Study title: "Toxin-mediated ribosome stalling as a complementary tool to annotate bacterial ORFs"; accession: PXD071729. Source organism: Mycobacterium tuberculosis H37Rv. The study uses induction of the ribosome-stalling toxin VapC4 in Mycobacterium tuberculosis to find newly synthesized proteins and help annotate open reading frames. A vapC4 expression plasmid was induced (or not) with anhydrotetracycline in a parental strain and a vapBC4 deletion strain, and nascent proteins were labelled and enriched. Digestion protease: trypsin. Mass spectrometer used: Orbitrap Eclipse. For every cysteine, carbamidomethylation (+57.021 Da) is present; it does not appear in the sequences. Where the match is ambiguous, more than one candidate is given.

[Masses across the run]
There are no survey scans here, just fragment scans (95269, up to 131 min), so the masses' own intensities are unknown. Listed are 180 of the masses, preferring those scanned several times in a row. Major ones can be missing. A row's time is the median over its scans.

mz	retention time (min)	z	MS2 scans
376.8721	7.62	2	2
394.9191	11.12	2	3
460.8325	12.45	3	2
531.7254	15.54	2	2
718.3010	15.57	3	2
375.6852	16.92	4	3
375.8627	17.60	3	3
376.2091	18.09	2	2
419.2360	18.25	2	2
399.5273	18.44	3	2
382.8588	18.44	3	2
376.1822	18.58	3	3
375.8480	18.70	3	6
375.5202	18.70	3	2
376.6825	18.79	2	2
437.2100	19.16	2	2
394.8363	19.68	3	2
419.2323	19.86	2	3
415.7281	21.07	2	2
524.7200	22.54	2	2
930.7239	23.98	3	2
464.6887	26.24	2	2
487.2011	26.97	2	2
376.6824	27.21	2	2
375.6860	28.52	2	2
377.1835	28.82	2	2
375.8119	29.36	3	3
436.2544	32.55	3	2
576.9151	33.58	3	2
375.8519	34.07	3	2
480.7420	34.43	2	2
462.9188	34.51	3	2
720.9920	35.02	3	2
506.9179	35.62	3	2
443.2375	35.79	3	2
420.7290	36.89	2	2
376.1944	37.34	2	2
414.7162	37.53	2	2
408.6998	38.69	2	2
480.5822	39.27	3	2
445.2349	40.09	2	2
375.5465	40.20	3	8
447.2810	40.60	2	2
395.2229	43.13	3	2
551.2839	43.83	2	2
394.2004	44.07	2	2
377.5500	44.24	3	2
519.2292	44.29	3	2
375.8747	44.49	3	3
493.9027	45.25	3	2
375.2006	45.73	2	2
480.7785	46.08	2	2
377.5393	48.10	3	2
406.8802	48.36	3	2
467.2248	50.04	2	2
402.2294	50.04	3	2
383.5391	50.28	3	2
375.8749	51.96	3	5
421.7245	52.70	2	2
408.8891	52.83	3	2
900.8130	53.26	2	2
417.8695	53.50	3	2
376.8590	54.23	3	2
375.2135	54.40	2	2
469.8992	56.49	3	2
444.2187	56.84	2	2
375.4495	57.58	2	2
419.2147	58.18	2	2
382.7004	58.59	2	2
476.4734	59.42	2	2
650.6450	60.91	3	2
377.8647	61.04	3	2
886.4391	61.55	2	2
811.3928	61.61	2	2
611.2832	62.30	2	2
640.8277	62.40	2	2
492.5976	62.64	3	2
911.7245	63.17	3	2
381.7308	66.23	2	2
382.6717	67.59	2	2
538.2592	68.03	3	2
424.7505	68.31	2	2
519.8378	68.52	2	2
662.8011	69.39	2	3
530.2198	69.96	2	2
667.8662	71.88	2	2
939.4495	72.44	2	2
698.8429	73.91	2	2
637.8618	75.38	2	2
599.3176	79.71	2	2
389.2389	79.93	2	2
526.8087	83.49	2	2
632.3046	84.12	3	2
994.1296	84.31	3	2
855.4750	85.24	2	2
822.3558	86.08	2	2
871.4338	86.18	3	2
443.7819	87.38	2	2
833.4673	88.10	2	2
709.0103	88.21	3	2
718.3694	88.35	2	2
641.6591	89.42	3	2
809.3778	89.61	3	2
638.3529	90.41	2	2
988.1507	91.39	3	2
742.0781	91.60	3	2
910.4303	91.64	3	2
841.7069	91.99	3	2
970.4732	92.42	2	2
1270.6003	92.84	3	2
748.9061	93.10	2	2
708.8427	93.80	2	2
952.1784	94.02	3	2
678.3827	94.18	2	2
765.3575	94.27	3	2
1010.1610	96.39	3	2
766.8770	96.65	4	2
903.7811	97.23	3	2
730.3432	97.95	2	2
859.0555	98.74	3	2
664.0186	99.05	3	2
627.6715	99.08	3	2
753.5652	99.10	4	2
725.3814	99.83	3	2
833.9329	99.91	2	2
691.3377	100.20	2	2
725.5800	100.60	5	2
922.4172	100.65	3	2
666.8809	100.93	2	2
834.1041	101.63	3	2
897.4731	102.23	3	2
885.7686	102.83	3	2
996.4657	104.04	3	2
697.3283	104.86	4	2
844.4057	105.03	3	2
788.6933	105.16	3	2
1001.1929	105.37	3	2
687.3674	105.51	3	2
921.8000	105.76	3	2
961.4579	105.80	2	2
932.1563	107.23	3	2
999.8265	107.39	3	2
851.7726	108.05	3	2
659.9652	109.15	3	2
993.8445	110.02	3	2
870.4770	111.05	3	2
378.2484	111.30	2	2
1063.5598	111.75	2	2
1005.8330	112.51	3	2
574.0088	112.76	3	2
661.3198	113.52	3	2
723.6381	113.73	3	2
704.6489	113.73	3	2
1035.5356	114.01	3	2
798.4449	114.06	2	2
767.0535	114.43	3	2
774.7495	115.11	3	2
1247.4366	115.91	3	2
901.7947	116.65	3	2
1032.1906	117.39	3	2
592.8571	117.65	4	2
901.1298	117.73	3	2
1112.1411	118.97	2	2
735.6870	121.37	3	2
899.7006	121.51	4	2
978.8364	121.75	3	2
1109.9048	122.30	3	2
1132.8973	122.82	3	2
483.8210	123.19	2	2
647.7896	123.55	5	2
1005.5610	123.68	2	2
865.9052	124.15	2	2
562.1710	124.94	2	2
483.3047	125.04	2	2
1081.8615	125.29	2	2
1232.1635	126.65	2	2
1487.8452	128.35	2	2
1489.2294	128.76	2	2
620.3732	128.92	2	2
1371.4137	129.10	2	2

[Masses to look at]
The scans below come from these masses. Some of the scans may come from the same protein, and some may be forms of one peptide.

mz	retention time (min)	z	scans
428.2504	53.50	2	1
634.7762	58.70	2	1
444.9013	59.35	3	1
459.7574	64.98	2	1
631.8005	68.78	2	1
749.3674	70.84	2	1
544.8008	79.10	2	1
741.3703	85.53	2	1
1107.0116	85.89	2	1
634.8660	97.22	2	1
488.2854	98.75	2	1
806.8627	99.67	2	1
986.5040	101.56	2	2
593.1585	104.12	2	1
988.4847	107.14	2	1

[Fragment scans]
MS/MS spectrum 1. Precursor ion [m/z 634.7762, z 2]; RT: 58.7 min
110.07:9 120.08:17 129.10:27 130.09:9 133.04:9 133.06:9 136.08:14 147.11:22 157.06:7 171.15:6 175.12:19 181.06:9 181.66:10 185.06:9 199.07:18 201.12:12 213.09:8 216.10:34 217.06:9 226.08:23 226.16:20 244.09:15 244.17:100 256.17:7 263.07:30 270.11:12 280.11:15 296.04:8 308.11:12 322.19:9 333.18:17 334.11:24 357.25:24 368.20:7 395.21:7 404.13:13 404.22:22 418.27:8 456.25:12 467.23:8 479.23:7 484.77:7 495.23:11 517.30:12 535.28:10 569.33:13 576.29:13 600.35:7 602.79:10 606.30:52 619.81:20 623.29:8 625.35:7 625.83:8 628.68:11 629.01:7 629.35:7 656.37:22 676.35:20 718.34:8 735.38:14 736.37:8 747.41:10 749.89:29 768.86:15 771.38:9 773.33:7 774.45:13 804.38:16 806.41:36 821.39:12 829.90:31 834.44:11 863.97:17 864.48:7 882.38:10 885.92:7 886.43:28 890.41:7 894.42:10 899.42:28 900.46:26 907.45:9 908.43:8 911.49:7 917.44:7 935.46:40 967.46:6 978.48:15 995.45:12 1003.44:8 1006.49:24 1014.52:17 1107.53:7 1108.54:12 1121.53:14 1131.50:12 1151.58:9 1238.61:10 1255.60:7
Labelled peaks: no ion series assigned
Peptide matches: no peptide assigned

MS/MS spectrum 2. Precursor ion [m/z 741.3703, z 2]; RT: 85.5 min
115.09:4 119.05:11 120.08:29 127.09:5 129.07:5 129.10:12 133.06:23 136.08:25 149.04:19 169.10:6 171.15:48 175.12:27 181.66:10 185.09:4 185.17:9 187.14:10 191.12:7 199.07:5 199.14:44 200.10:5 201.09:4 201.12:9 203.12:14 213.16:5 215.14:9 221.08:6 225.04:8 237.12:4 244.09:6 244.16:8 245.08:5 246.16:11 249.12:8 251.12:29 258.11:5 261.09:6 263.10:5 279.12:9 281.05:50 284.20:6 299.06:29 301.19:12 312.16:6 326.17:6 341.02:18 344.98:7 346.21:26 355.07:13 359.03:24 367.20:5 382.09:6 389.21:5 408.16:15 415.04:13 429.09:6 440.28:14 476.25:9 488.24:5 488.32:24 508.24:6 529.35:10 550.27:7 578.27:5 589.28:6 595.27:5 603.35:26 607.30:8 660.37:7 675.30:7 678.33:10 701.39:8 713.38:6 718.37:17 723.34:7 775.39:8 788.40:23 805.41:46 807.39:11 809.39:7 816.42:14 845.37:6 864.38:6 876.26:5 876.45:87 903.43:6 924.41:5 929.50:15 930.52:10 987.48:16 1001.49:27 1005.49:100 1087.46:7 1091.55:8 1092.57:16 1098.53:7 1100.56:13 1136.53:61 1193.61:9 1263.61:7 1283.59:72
Labelled peaks: [(175.12, "y1+ +R"), (488.32, "y4+ +TLV"), (603.35, "y5+ +D"), (718.37, "y6+ +D"), (805.41, "y7+ +S"), (876.45, "y8+ +A"), (1005.49, "y9+ +E"), (1136.53, "y10+ +M"), (1283.59, "y11+ +F"), (199.14, "b2+ +VV"), (346.21, "b3+ +F"), (987.48, "y9-H2O+"), (171.15, "a2+"), (185.17, "internal-LV-CO"), (187.14, "internal-TL-CO"), (201.09, "internal-EA"), (213.16, "internal-LV"), (215.14, "internal-TL"), (251.12, "internal-FM-CO"), (279.12, "internal-FM"), (408.16, "internal-FME"), (120.08, "immonium F")]
Peptide matches:
1) VVFMEASDDTLVR [99%]
From: Nucleotide-binding protein Rv1421 (Rv1421, P9WFQ3)
Probably co-isolated: SSITYIDGDAGILR, charge 2, m/z 740.89; its peaks: b4+ 389.21, y5+ 529.35, y7+ 701.39, y8+ 816.42, y9+ 929.50, y10+ 1092.57

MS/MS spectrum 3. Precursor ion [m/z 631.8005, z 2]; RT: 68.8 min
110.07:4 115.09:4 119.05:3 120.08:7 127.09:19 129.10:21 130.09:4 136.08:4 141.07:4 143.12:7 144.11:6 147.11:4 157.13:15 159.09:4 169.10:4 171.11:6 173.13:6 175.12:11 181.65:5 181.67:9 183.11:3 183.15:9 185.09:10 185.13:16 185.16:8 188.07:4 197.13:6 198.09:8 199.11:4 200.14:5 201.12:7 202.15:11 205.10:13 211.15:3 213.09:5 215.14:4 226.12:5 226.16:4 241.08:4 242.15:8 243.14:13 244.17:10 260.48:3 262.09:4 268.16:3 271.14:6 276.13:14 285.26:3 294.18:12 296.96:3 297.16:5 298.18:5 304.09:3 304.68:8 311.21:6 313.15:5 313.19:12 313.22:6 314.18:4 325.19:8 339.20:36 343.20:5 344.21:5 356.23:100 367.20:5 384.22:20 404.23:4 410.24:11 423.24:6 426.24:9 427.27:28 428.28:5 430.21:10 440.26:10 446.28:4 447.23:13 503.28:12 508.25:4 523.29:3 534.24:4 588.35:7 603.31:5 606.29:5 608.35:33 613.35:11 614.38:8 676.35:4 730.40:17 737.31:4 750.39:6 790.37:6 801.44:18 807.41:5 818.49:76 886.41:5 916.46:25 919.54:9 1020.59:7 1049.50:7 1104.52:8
Labelled peaks: [(175.12, "y1+ +R"), (503.28, "y4+ +WAA"), (730.40, "y6+ +VQ"), (801.44, "y7+ +A"), (916.46, "y8+ +D"), (1104.52, "y10+ +GM"), (141.07, "b2-H2O+"), (198.09, "b3-H2O+"), (159.09, "immonium W")]
Peptide matches:
1) GTGMDAVQWAAR [90%]
From: Imidazole glycerol phosphate synthase subunit HisF (hisF, P9WMM3)
Probably co-isolated: GALTTPLPAPPAR, charge 2, m/z 631.37; its peaks: b3+ 242.15, b4+ 343.20, y4+ 440.26, y6+ 608.35, y8+ 818.49, y9+ 919.54, y10+ 1020.59

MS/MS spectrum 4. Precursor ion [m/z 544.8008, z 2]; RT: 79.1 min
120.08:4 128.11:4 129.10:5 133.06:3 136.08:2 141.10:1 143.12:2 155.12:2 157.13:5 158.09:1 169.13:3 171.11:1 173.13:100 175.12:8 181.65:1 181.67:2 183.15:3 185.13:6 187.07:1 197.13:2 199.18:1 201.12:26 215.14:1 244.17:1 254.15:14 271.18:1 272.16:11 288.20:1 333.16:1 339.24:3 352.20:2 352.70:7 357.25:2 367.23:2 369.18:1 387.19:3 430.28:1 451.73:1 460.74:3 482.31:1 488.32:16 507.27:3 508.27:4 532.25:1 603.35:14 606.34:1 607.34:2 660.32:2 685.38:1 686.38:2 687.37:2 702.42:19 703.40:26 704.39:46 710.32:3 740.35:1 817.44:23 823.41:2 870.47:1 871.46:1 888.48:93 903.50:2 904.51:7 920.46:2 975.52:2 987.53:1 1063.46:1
Labelled peaks: [(175.12, "y1+ +R"), (288.20, "y2+ +L"), (488.32, "y4+ +SL"), (603.35, "y5+ +D"), (702.42, "y6+ +V"), (817.44, "y7+ +D"), (888.48, "y8+ +A"), (201.12, "b2+ +TV"), (272.16, "b3+ +A"), (387.19, "b4+ +D"), (158.09, "y1-NH3+"), (271.18, "y2-NH3+"), (685.38, "y6-NH3+"), (870.47, "y8-H2O+"), (871.46, "y8-NH3+"), (254.15, "b3-H2O+"), (369.18, "b4-H2O+"), (173.13, "a2+"), (244.17, "a3+"), (143.12, "internal-VA-CO"), (171.11, "internal-VA"), (187.07, "internal-AD")]
Peptide matches:
1) TVADVDSLLR [99%]
From: Imidazole glycerol phosphate synthase subunit HisF (hisF, P9WMM3)

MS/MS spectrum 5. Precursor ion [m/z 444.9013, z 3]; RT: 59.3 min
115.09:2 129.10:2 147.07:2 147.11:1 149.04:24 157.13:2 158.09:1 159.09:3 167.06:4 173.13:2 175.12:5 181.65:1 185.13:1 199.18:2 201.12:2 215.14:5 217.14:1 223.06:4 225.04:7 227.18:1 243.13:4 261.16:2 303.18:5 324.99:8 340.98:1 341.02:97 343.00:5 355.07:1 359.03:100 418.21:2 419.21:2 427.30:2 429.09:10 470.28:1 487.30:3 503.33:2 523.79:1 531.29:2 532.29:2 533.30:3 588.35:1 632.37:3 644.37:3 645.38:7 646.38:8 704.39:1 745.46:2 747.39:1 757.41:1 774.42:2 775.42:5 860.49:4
Labelled peaks: [(175.12, "y1+ +R"), (503.33, "y4+ +TVK"), (632.37, "y5+ +E"), (745.46, "y6+ +I"), (860.49, "y7+ +D"), (523.79, "y8++ +W"), (158.09, "y1-NH3+"), (115.09, "a2+"), (159.09, "immonium W")]
Peptide matches:
1) AASGWDIETVKR [90%]
From: Mce-family protein Mce1C (mce1C, O07415)

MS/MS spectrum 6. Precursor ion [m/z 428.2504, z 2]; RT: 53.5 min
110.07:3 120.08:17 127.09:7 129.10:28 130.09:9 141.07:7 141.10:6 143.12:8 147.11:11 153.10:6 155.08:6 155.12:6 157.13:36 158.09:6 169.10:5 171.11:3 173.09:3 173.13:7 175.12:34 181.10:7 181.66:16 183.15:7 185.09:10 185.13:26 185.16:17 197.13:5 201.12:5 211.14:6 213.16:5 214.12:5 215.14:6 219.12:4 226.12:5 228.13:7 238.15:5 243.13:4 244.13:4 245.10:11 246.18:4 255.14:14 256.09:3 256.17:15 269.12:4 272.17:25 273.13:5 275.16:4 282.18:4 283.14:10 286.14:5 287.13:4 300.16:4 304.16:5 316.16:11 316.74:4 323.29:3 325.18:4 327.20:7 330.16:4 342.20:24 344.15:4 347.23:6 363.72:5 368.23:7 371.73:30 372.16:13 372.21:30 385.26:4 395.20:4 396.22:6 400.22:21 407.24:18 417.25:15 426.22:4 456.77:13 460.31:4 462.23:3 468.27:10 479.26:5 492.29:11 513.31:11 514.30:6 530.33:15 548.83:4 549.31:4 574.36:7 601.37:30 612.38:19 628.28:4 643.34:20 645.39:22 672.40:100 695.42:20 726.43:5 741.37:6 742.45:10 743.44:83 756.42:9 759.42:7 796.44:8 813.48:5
Labelled peaks: [(175.12, "y1+ +R"), (272.17, "y2+ +P"), (514.30, "y4+ +IE"), (643.34, "y5+ +E"), (756.42, "y6+ +L"), (213.16, "b2+ +VL"), (342.20, "b3+ +E"), (158.09, "y1-NH3+"), (255.14, "y2-NH3+"), (185.16, "a2+")]
Peptide matches:
1) VLEIEPR [90%]
From: Mce-family protein Mce1C (mce1C, O07415)
Probably co-isolated: LPANITVK, charge 2, m/z 428.27; its peaks: y1+ 147.11, b2+ 211.14, y2+ 246.18, b3+ 282.18, y3+ 347.23, b4+ 396.22, y4+ 460.31, y5+ 574.36, y6+ 645.39, y7+ 742.45

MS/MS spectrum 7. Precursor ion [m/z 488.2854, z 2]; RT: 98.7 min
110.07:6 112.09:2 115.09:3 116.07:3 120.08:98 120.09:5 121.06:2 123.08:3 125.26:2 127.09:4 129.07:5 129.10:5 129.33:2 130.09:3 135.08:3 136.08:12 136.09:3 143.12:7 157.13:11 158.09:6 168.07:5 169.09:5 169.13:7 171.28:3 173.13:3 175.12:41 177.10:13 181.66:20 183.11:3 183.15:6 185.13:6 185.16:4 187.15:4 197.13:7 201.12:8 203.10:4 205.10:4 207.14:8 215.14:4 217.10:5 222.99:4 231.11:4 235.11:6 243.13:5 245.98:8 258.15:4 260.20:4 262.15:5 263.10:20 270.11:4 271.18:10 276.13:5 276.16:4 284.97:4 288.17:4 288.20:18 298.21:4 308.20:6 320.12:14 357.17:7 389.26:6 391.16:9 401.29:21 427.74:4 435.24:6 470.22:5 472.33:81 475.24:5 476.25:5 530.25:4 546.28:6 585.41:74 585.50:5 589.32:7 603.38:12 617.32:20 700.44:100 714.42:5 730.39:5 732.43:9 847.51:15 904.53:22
Labelled peaks: [(175.12, "y1+ +R"), (288.20, "y2+ +L"), (401.29, "y3+ +L"), (472.33, "y4+ +A"), (585.41, "y5+ +L"), (700.44, "y6+ +D"), (847.51, "y7+ +F"), (904.53, "y8+ +G"), (129.07, "b2+ +AG"), (276.13, "b3+ +F"), (391.16, "b4+ +D"), (158.09, "y1-NH3+"), (271.18, "y2-NH3+"), (157.13, "internal-LA-CO"), (177.10, "internal-GF-CO"), (185.13, "internal-LA"), (205.10, "internal-GF"), (235.11, "internal-FD-CO"), (263.10, "internal-FD"), (298.21, "internal-LAL"), (320.12, "internal-GFD"), (112.09, "immonium R-NH3"), (120.08, "immonium F")]
Peptide matches:
1) AGFDLALLR [99%]
From: Imidazole glycerol phosphate synthase subunit HisF (hisF, P9WMM3)
Probably co-isolated: RFNGAALETLLTR, charge 3, m/z 487.94; its peaks: b4+ 475.24, b5+ 546.28, y5+ 603.38, b6+ 617.32, y6+ 732.43

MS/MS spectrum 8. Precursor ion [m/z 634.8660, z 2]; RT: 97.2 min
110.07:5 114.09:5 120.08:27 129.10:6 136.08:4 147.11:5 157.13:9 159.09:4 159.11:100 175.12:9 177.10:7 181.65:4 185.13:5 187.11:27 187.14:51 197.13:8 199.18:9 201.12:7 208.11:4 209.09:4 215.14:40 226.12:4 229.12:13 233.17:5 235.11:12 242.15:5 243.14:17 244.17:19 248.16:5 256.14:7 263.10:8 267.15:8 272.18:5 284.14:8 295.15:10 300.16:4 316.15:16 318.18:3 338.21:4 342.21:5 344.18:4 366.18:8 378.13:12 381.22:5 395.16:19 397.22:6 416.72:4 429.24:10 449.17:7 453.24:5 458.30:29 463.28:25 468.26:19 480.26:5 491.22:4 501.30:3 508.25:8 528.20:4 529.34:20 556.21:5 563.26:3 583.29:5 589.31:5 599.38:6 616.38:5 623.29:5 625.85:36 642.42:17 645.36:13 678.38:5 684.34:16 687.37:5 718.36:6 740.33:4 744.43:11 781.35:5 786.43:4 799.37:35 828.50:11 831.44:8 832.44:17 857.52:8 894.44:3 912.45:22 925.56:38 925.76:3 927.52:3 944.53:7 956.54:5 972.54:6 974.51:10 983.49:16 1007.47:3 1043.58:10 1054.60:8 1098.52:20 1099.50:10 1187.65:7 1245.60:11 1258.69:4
Labelled peaks: [(147.11, "y1+ +K"), (248.16, "y2+ +T"), (458.30, "y4+ +PL"), (529.34, "y5+ +A"), (642.42, "y6+ +I"), (828.50, "y7+ +W"), (925.56, "y8+ +P"), (463.28, "y8++"), (1054.60, "y9+ +E"), (215.14, "b2+ +TL"), (344.18, "b3+ +E"), (129.10, "y1-H2O+"), (197.13, "b2-H2O+"), (187.14, "a2+"), (397.22, "internal-PWI"), (159.09, "immonium W")]
Peptide matches:
1) TLEPWIAPLTK [99%]
From: Possible oxidoreductase FadB5 (fadB5, O07721)
Probably co-isolated: SVELIDFDALDTDSHPK, charge 3, m/z 634.64; its peaks: b2+ 187.11, y2+ 244.17, b3+ 316.15, y3+ 381.22, b4+ 429.24, y4+ 468.26, y5+ 583.29, y6+ 684.34, y7+ 799.37, y8+ 912.45, y9+ 983.49, y10+ 1098.52

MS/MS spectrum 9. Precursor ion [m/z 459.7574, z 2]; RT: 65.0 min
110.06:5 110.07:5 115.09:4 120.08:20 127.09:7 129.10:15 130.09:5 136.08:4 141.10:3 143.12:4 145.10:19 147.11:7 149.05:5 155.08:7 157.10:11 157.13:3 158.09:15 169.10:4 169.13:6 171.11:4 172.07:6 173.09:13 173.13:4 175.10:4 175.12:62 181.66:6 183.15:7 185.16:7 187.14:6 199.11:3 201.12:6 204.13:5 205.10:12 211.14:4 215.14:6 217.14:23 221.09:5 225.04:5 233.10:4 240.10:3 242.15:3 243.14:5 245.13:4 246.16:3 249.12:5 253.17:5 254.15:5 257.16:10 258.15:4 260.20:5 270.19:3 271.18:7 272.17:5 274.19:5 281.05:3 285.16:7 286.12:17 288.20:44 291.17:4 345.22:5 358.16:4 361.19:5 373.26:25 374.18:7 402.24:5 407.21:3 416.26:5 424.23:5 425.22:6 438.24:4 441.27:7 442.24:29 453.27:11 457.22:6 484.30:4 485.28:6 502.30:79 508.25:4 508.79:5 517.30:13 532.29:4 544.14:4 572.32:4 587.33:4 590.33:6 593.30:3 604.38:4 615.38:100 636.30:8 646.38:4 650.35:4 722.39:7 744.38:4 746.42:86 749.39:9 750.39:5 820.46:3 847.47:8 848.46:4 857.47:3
Labelled peaks: [(175.12, "y1+ +R"), (274.19, "y2+ +V"), (373.26, "y3+ +V"), (502.30, "y4+ +E"), (615.38, "y5+ +L"), (746.42, "y6+ +M"), (847.47, "y7+ +T"), (173.09, "b2+ +AT"), (158.09, "y1-NH3+"), (257.16, "y2-NH3+"), (485.28, "y4-NH3+"), (155.08, "b2-H2O+"), (286.12, "b3-H2O+"), (145.10, "a2+"), (205.10, "internal-TM-CO"), (215.14, "internal-LE-CO"), (217.14, "internal-ML-CO"), (233.10, "internal-TM"), (243.14, "internal-LE"), (245.13, "internal-ML"), (374.18, "internal-MLE")]
Peptide matches:
1) ATMLEVVR [99%]
From: Imidazole glycerol phosphate synthase subunit HisF (hisF, P9WMM3)

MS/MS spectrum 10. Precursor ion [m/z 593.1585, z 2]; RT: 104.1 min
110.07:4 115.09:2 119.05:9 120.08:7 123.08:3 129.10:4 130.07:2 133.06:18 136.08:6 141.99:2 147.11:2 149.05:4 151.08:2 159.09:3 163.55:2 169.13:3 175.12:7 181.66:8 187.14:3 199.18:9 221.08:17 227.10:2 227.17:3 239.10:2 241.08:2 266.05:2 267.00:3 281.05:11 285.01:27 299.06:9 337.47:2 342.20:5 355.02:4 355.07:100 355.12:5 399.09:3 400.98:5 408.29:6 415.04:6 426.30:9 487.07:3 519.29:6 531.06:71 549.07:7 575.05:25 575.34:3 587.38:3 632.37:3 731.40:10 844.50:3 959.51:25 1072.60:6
Labelled peaks: no ion series assigned
Peptide matches: none found

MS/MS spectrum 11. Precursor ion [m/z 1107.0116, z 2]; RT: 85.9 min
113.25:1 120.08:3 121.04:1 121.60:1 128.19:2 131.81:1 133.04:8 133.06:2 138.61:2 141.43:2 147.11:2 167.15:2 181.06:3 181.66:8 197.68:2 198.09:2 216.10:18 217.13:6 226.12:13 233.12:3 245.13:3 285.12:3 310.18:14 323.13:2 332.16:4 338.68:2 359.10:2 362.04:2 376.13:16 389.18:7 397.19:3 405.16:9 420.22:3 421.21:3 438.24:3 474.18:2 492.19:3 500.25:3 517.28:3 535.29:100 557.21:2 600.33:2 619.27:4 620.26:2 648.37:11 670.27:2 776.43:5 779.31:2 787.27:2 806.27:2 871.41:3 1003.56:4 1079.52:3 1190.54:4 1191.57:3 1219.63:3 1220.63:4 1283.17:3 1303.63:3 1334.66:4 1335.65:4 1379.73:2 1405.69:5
Labelled peaks: [(147.11, "y1+ +K"), (310.18, "y2+ +Y"), (438.24, "y3+ +Q"), (535.29, "y4+ +P"), (648.37, "y5+ +I"), (776.43, "y6+ +Q"), (1003.56, "y8+ +NL"), (1219.63, "y10+ +SE"), (1334.66, "y11+ +D"), (1405.69, "y12+ +A"), (216.10, "b2+ +SQ"), (376.13, "b3+ +C"), (620.26, "b5+ +PF"), (420.22, "y3-H2O+"), (421.21, "y3-NH3+"), (517.28, "y4-H2O+"), (198.09, "b2-H2O+"), (359.10, "b3-NH3+"), (217.13, "internal-PF-CO"), (226.12, "internal-PQ"), (245.13, "internal-PF"), (332.16, "internal-PFS"), (389.18, "internal-PQY"), (405.16, "internal-CPF"), (492.19, "internal-CPFS"), (619.27, "internal-PFSTAD"), (120.08, "immonium F"), (133.04, "immonium C(cam)")]
Peptide matches:
1) SQCPFSTADSENLQIPQYK [99%]
From: Possible conserved exported protein (Rv0309, O07236)

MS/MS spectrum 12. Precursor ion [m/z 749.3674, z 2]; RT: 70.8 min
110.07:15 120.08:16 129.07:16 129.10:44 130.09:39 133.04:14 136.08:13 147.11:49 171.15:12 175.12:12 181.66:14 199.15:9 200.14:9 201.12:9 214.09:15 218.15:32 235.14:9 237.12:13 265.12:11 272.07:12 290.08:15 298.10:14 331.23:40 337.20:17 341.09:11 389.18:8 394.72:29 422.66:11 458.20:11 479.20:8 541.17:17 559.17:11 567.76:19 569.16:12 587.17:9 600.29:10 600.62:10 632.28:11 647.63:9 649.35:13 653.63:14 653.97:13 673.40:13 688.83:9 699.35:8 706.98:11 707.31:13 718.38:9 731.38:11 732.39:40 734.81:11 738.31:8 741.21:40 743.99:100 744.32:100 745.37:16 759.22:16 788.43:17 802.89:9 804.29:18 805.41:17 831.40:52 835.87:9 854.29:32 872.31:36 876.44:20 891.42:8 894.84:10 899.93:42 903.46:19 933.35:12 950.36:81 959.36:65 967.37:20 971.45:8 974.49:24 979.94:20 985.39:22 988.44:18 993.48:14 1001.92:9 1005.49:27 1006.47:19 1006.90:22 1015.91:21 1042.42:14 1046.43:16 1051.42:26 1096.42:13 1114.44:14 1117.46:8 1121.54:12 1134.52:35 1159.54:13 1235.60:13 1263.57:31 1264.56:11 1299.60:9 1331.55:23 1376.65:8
Relative to scan 2, the neutral mass is about 15.99 Da heavier. Recurring here: scan 2's b2+, y1+, y6+, y7+, y8+ and y9+. Moved by the same mass: that scan's y11+ to 1299.60.
Labelled peaks: [(175.12, "y1+ +R"), (718.38, "y6+"), (805.41, "y7+ +S"), (876.44, "y8+ +A"), (1005.49, "y9+ +E"), (1299.60, "y11+ +FM[Oxidation]"), (199.15, "b2+ +VV"), (1134.52, "y10-H2O+"), (567.76, "y10-H2O++"), (831.40, "b8-CH4SO+"), (171.15, "a2+"), (120.08, "immonium F")]
Peptide matches:
1) VVFM[Oxidation]EASDDTLVR [90%]
From: Nucleotide-binding protein Rv1421 (Rv1421, P9WFQ3)
Probably co-isolated: ECCHGDLLECADDRADLAK, charge 3, m/z 749.99; its peaks: y1+ 147.11, y2+ 218.15, b2+ 290.08, y3+ 331.23, b4+ 587.17, y6+ 673.40, b6+ 759.22, y7+ 788.43, b7+ 872.31, y8+ 903.46, y9+ 974.49, b8+ 985.39, b9+ 1114.44, y11+ 1263.57, y12+ 1376.65

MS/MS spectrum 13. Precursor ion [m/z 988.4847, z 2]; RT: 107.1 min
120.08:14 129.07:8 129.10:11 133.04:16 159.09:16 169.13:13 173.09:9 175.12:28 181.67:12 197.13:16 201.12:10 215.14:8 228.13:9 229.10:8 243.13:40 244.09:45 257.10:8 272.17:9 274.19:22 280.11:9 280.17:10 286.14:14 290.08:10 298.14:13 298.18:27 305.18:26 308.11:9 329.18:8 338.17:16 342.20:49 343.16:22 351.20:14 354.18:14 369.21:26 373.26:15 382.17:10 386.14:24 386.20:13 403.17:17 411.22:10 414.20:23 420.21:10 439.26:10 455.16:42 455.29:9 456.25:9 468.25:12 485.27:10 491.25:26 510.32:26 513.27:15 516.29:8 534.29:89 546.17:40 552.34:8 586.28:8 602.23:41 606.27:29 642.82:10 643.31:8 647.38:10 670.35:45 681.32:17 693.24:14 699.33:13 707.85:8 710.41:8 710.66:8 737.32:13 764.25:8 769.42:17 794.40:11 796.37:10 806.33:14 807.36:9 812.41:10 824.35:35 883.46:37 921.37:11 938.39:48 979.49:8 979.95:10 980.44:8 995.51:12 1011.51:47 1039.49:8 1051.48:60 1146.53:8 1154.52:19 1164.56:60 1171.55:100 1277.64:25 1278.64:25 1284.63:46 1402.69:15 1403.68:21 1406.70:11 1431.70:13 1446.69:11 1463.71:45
Labelled peaks: [(305.18, "y3+ +GTK"), (420.21, "y4+ +D"), (491.25, "y5+ +A"), (606.27, "y6+ +D"), (737.32, "y7+ +M"), (824.35, "y8+ +S"), (938.39, "y9+ +N"), (1051.48, "y10+ +L"), (1164.56, "y11+ +L"), (1277.64, "y12+ +I"), (1406.70, "y13+ +E"), (1463.71, "y14+ +G"), (129.07, "b2+ +GA"), (244.09, "b3+ +D"), (414.20, "b5+ +LG"), (513.27, "b6+ +V"), (699.33, "b8+ +GE"), (812.41, "b9+ +I"), (129.10, "y1-H2O+"), (806.33, "y8-H2O+"), (921.37, "y9-NH3+"), (1446.69, "y14-NH3+"), (681.32, "b8-H2O+"), (794.40, "b9-H2O+"), (386.20, "a5+"), (485.27, "a6+"), (979.49, "precursor-H2O++"), (286.14, "internal-DLG"), (343.16, "internal-GVGE"), (1278.64, "y12+ isotope")]
Peptide matches:
1) GADLGVGEILLNSMDADGTK [99%]
From: Imidazole glycerol phosphate synthase subunit HisF (hisF, P9WMM3)

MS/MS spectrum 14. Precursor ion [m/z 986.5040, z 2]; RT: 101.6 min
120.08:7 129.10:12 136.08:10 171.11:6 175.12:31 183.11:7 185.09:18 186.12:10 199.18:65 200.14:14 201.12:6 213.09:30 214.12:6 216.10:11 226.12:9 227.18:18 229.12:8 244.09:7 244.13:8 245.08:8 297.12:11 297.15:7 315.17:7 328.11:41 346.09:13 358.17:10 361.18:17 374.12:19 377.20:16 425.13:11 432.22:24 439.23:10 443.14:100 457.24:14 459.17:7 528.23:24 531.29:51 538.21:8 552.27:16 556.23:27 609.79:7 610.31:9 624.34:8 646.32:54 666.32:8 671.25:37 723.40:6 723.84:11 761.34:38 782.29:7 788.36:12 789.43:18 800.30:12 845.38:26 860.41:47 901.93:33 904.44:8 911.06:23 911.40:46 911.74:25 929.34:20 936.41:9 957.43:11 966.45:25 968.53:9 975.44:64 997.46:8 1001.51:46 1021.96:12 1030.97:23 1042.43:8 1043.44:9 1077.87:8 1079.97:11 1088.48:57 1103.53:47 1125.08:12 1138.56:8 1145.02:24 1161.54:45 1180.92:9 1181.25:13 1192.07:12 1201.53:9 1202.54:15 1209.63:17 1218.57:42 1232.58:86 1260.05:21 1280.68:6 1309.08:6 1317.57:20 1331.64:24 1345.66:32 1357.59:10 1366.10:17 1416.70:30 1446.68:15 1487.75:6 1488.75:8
Labelled peaks: [(175.12, "y1+ +R"), (377.20, "y3+ +MA"), (789.43, "y7+"), (1001.51, "y9+ +PD"), (1161.54, "y10+ +C"), (1232.58, "y11+ +A"), (1345.66, "y12+ +I"), (1416.70, "y13+ +A"), (1487.75, "y14+ +A"), (171.11, "b2+ +VA"), (610.31, "b7-NH3+"), (723.40, "b8-NH3+"), (1488.75, "y14+ isotope")]
Peptide matches:
1) VAVNTAAIACPDLLADMAR [99%]
From: Imidazole glycerol phosphate synthase subunit HisF (hisF, P9WMM3)
Probably co-isolated: ILPDDDIDEELNEDLDKDVDDVAGER, charge 3, m/z 986.45; its peaks: b2+ 227.18, y3+ 361.18, y4+ 432.22, y5+ 531.29, y6+ 646.32, y7+ 761.34, y8+ 860.41, y9+ 975.44, y10+ 1103.53, y11+ 1218.57, y12+ 1331.64, y13+ 1446.68

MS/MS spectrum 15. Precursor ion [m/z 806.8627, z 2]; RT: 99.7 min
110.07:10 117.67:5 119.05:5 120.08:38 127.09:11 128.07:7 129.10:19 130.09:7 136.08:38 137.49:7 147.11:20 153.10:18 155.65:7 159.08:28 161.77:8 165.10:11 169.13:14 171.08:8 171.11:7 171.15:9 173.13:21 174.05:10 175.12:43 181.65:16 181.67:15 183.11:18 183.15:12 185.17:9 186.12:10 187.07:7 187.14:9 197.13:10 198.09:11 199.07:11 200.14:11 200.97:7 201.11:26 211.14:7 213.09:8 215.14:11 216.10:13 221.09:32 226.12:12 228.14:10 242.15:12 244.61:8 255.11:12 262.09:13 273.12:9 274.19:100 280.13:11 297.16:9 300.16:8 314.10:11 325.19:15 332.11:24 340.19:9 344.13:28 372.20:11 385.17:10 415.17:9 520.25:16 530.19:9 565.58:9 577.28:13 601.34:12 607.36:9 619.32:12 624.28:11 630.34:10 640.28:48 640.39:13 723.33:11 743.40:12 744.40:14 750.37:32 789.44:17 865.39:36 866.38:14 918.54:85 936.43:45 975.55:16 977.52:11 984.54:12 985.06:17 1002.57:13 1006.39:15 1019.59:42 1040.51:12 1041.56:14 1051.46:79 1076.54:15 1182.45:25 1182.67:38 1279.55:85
Labelled peaks: [(175.12, "y1+ +R"), (274.19, "y2+ +V"), (520.25, "y4+ +MD"), (619.32, "y5+ +V"), (750.37, "y6+ +M"), (865.39, "y7+ +D"), (936.43, "y8+ +A"), (1051.46, "y9+ +D"), (1279.55, "y11+ +PM"), (640.28, "y11++"), (221.09, "b2+ +YG"), (344.13, "internal-PMD"), (415.17, "internal-PMDA"), (530.19, "internal-PMDAD"), (136.08, "immonium Y")]
Peptide matches:
1) YGLPMDADMVMDVR [99%]
From: Nucleotide-binding protein Rv1421 (Rv1421, P9WFQ3)

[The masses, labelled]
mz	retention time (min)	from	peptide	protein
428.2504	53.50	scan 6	VLEIEPR	mce1C
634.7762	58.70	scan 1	unassigned	-
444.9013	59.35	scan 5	AASGWDIETVKR	mce1C
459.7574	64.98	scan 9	ATMLEVVR	hisF
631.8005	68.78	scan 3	GTGMDAVQWAAR	hisF
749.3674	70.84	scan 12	VVFM[Oxidation]EASDDTLVR	Rv1421
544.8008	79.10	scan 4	TVADVDSLLR	hisF
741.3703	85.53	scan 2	VVFMEASDDTLVR	Rv1421
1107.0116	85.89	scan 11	SQCPFSTADSENLQIPQYK	Possible conserved exported protein (O07236)
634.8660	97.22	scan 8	TLEPWIAPLTK	fadB5
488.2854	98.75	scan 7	AGFDLALLR	hisF
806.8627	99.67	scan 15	YGLPMDADMVMDVR	Rv1421
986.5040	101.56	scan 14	VAVNTAAIACPDLLADMAR	hisF
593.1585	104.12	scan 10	unassigned	-
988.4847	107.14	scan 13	GADLGVGEILLNSMDADGTK	hisF

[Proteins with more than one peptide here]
- Scans 2, 12 and 15: 2 peptides of Nucleotide-binding protein Rv1421 (Rv1421, P9WFQ3). These scans cover residues 101-113 and 189-202 of its 301 residues.
- Scans 3, 4, 7, 9, 13 and 14: 6 peptides of Imidazole glycerol phosphate synthase subunit HisF (hisF, P9WMM3). These scans cover residues 71-78, 96-105, 111-129 and 166-206 of its 267 residues.
- Scans 5 and 6: 2 peptides of Mce-family protein Mce1C (mce1C, O07415). These scans cover residues 107-113 and 145-156 of its 515 residues.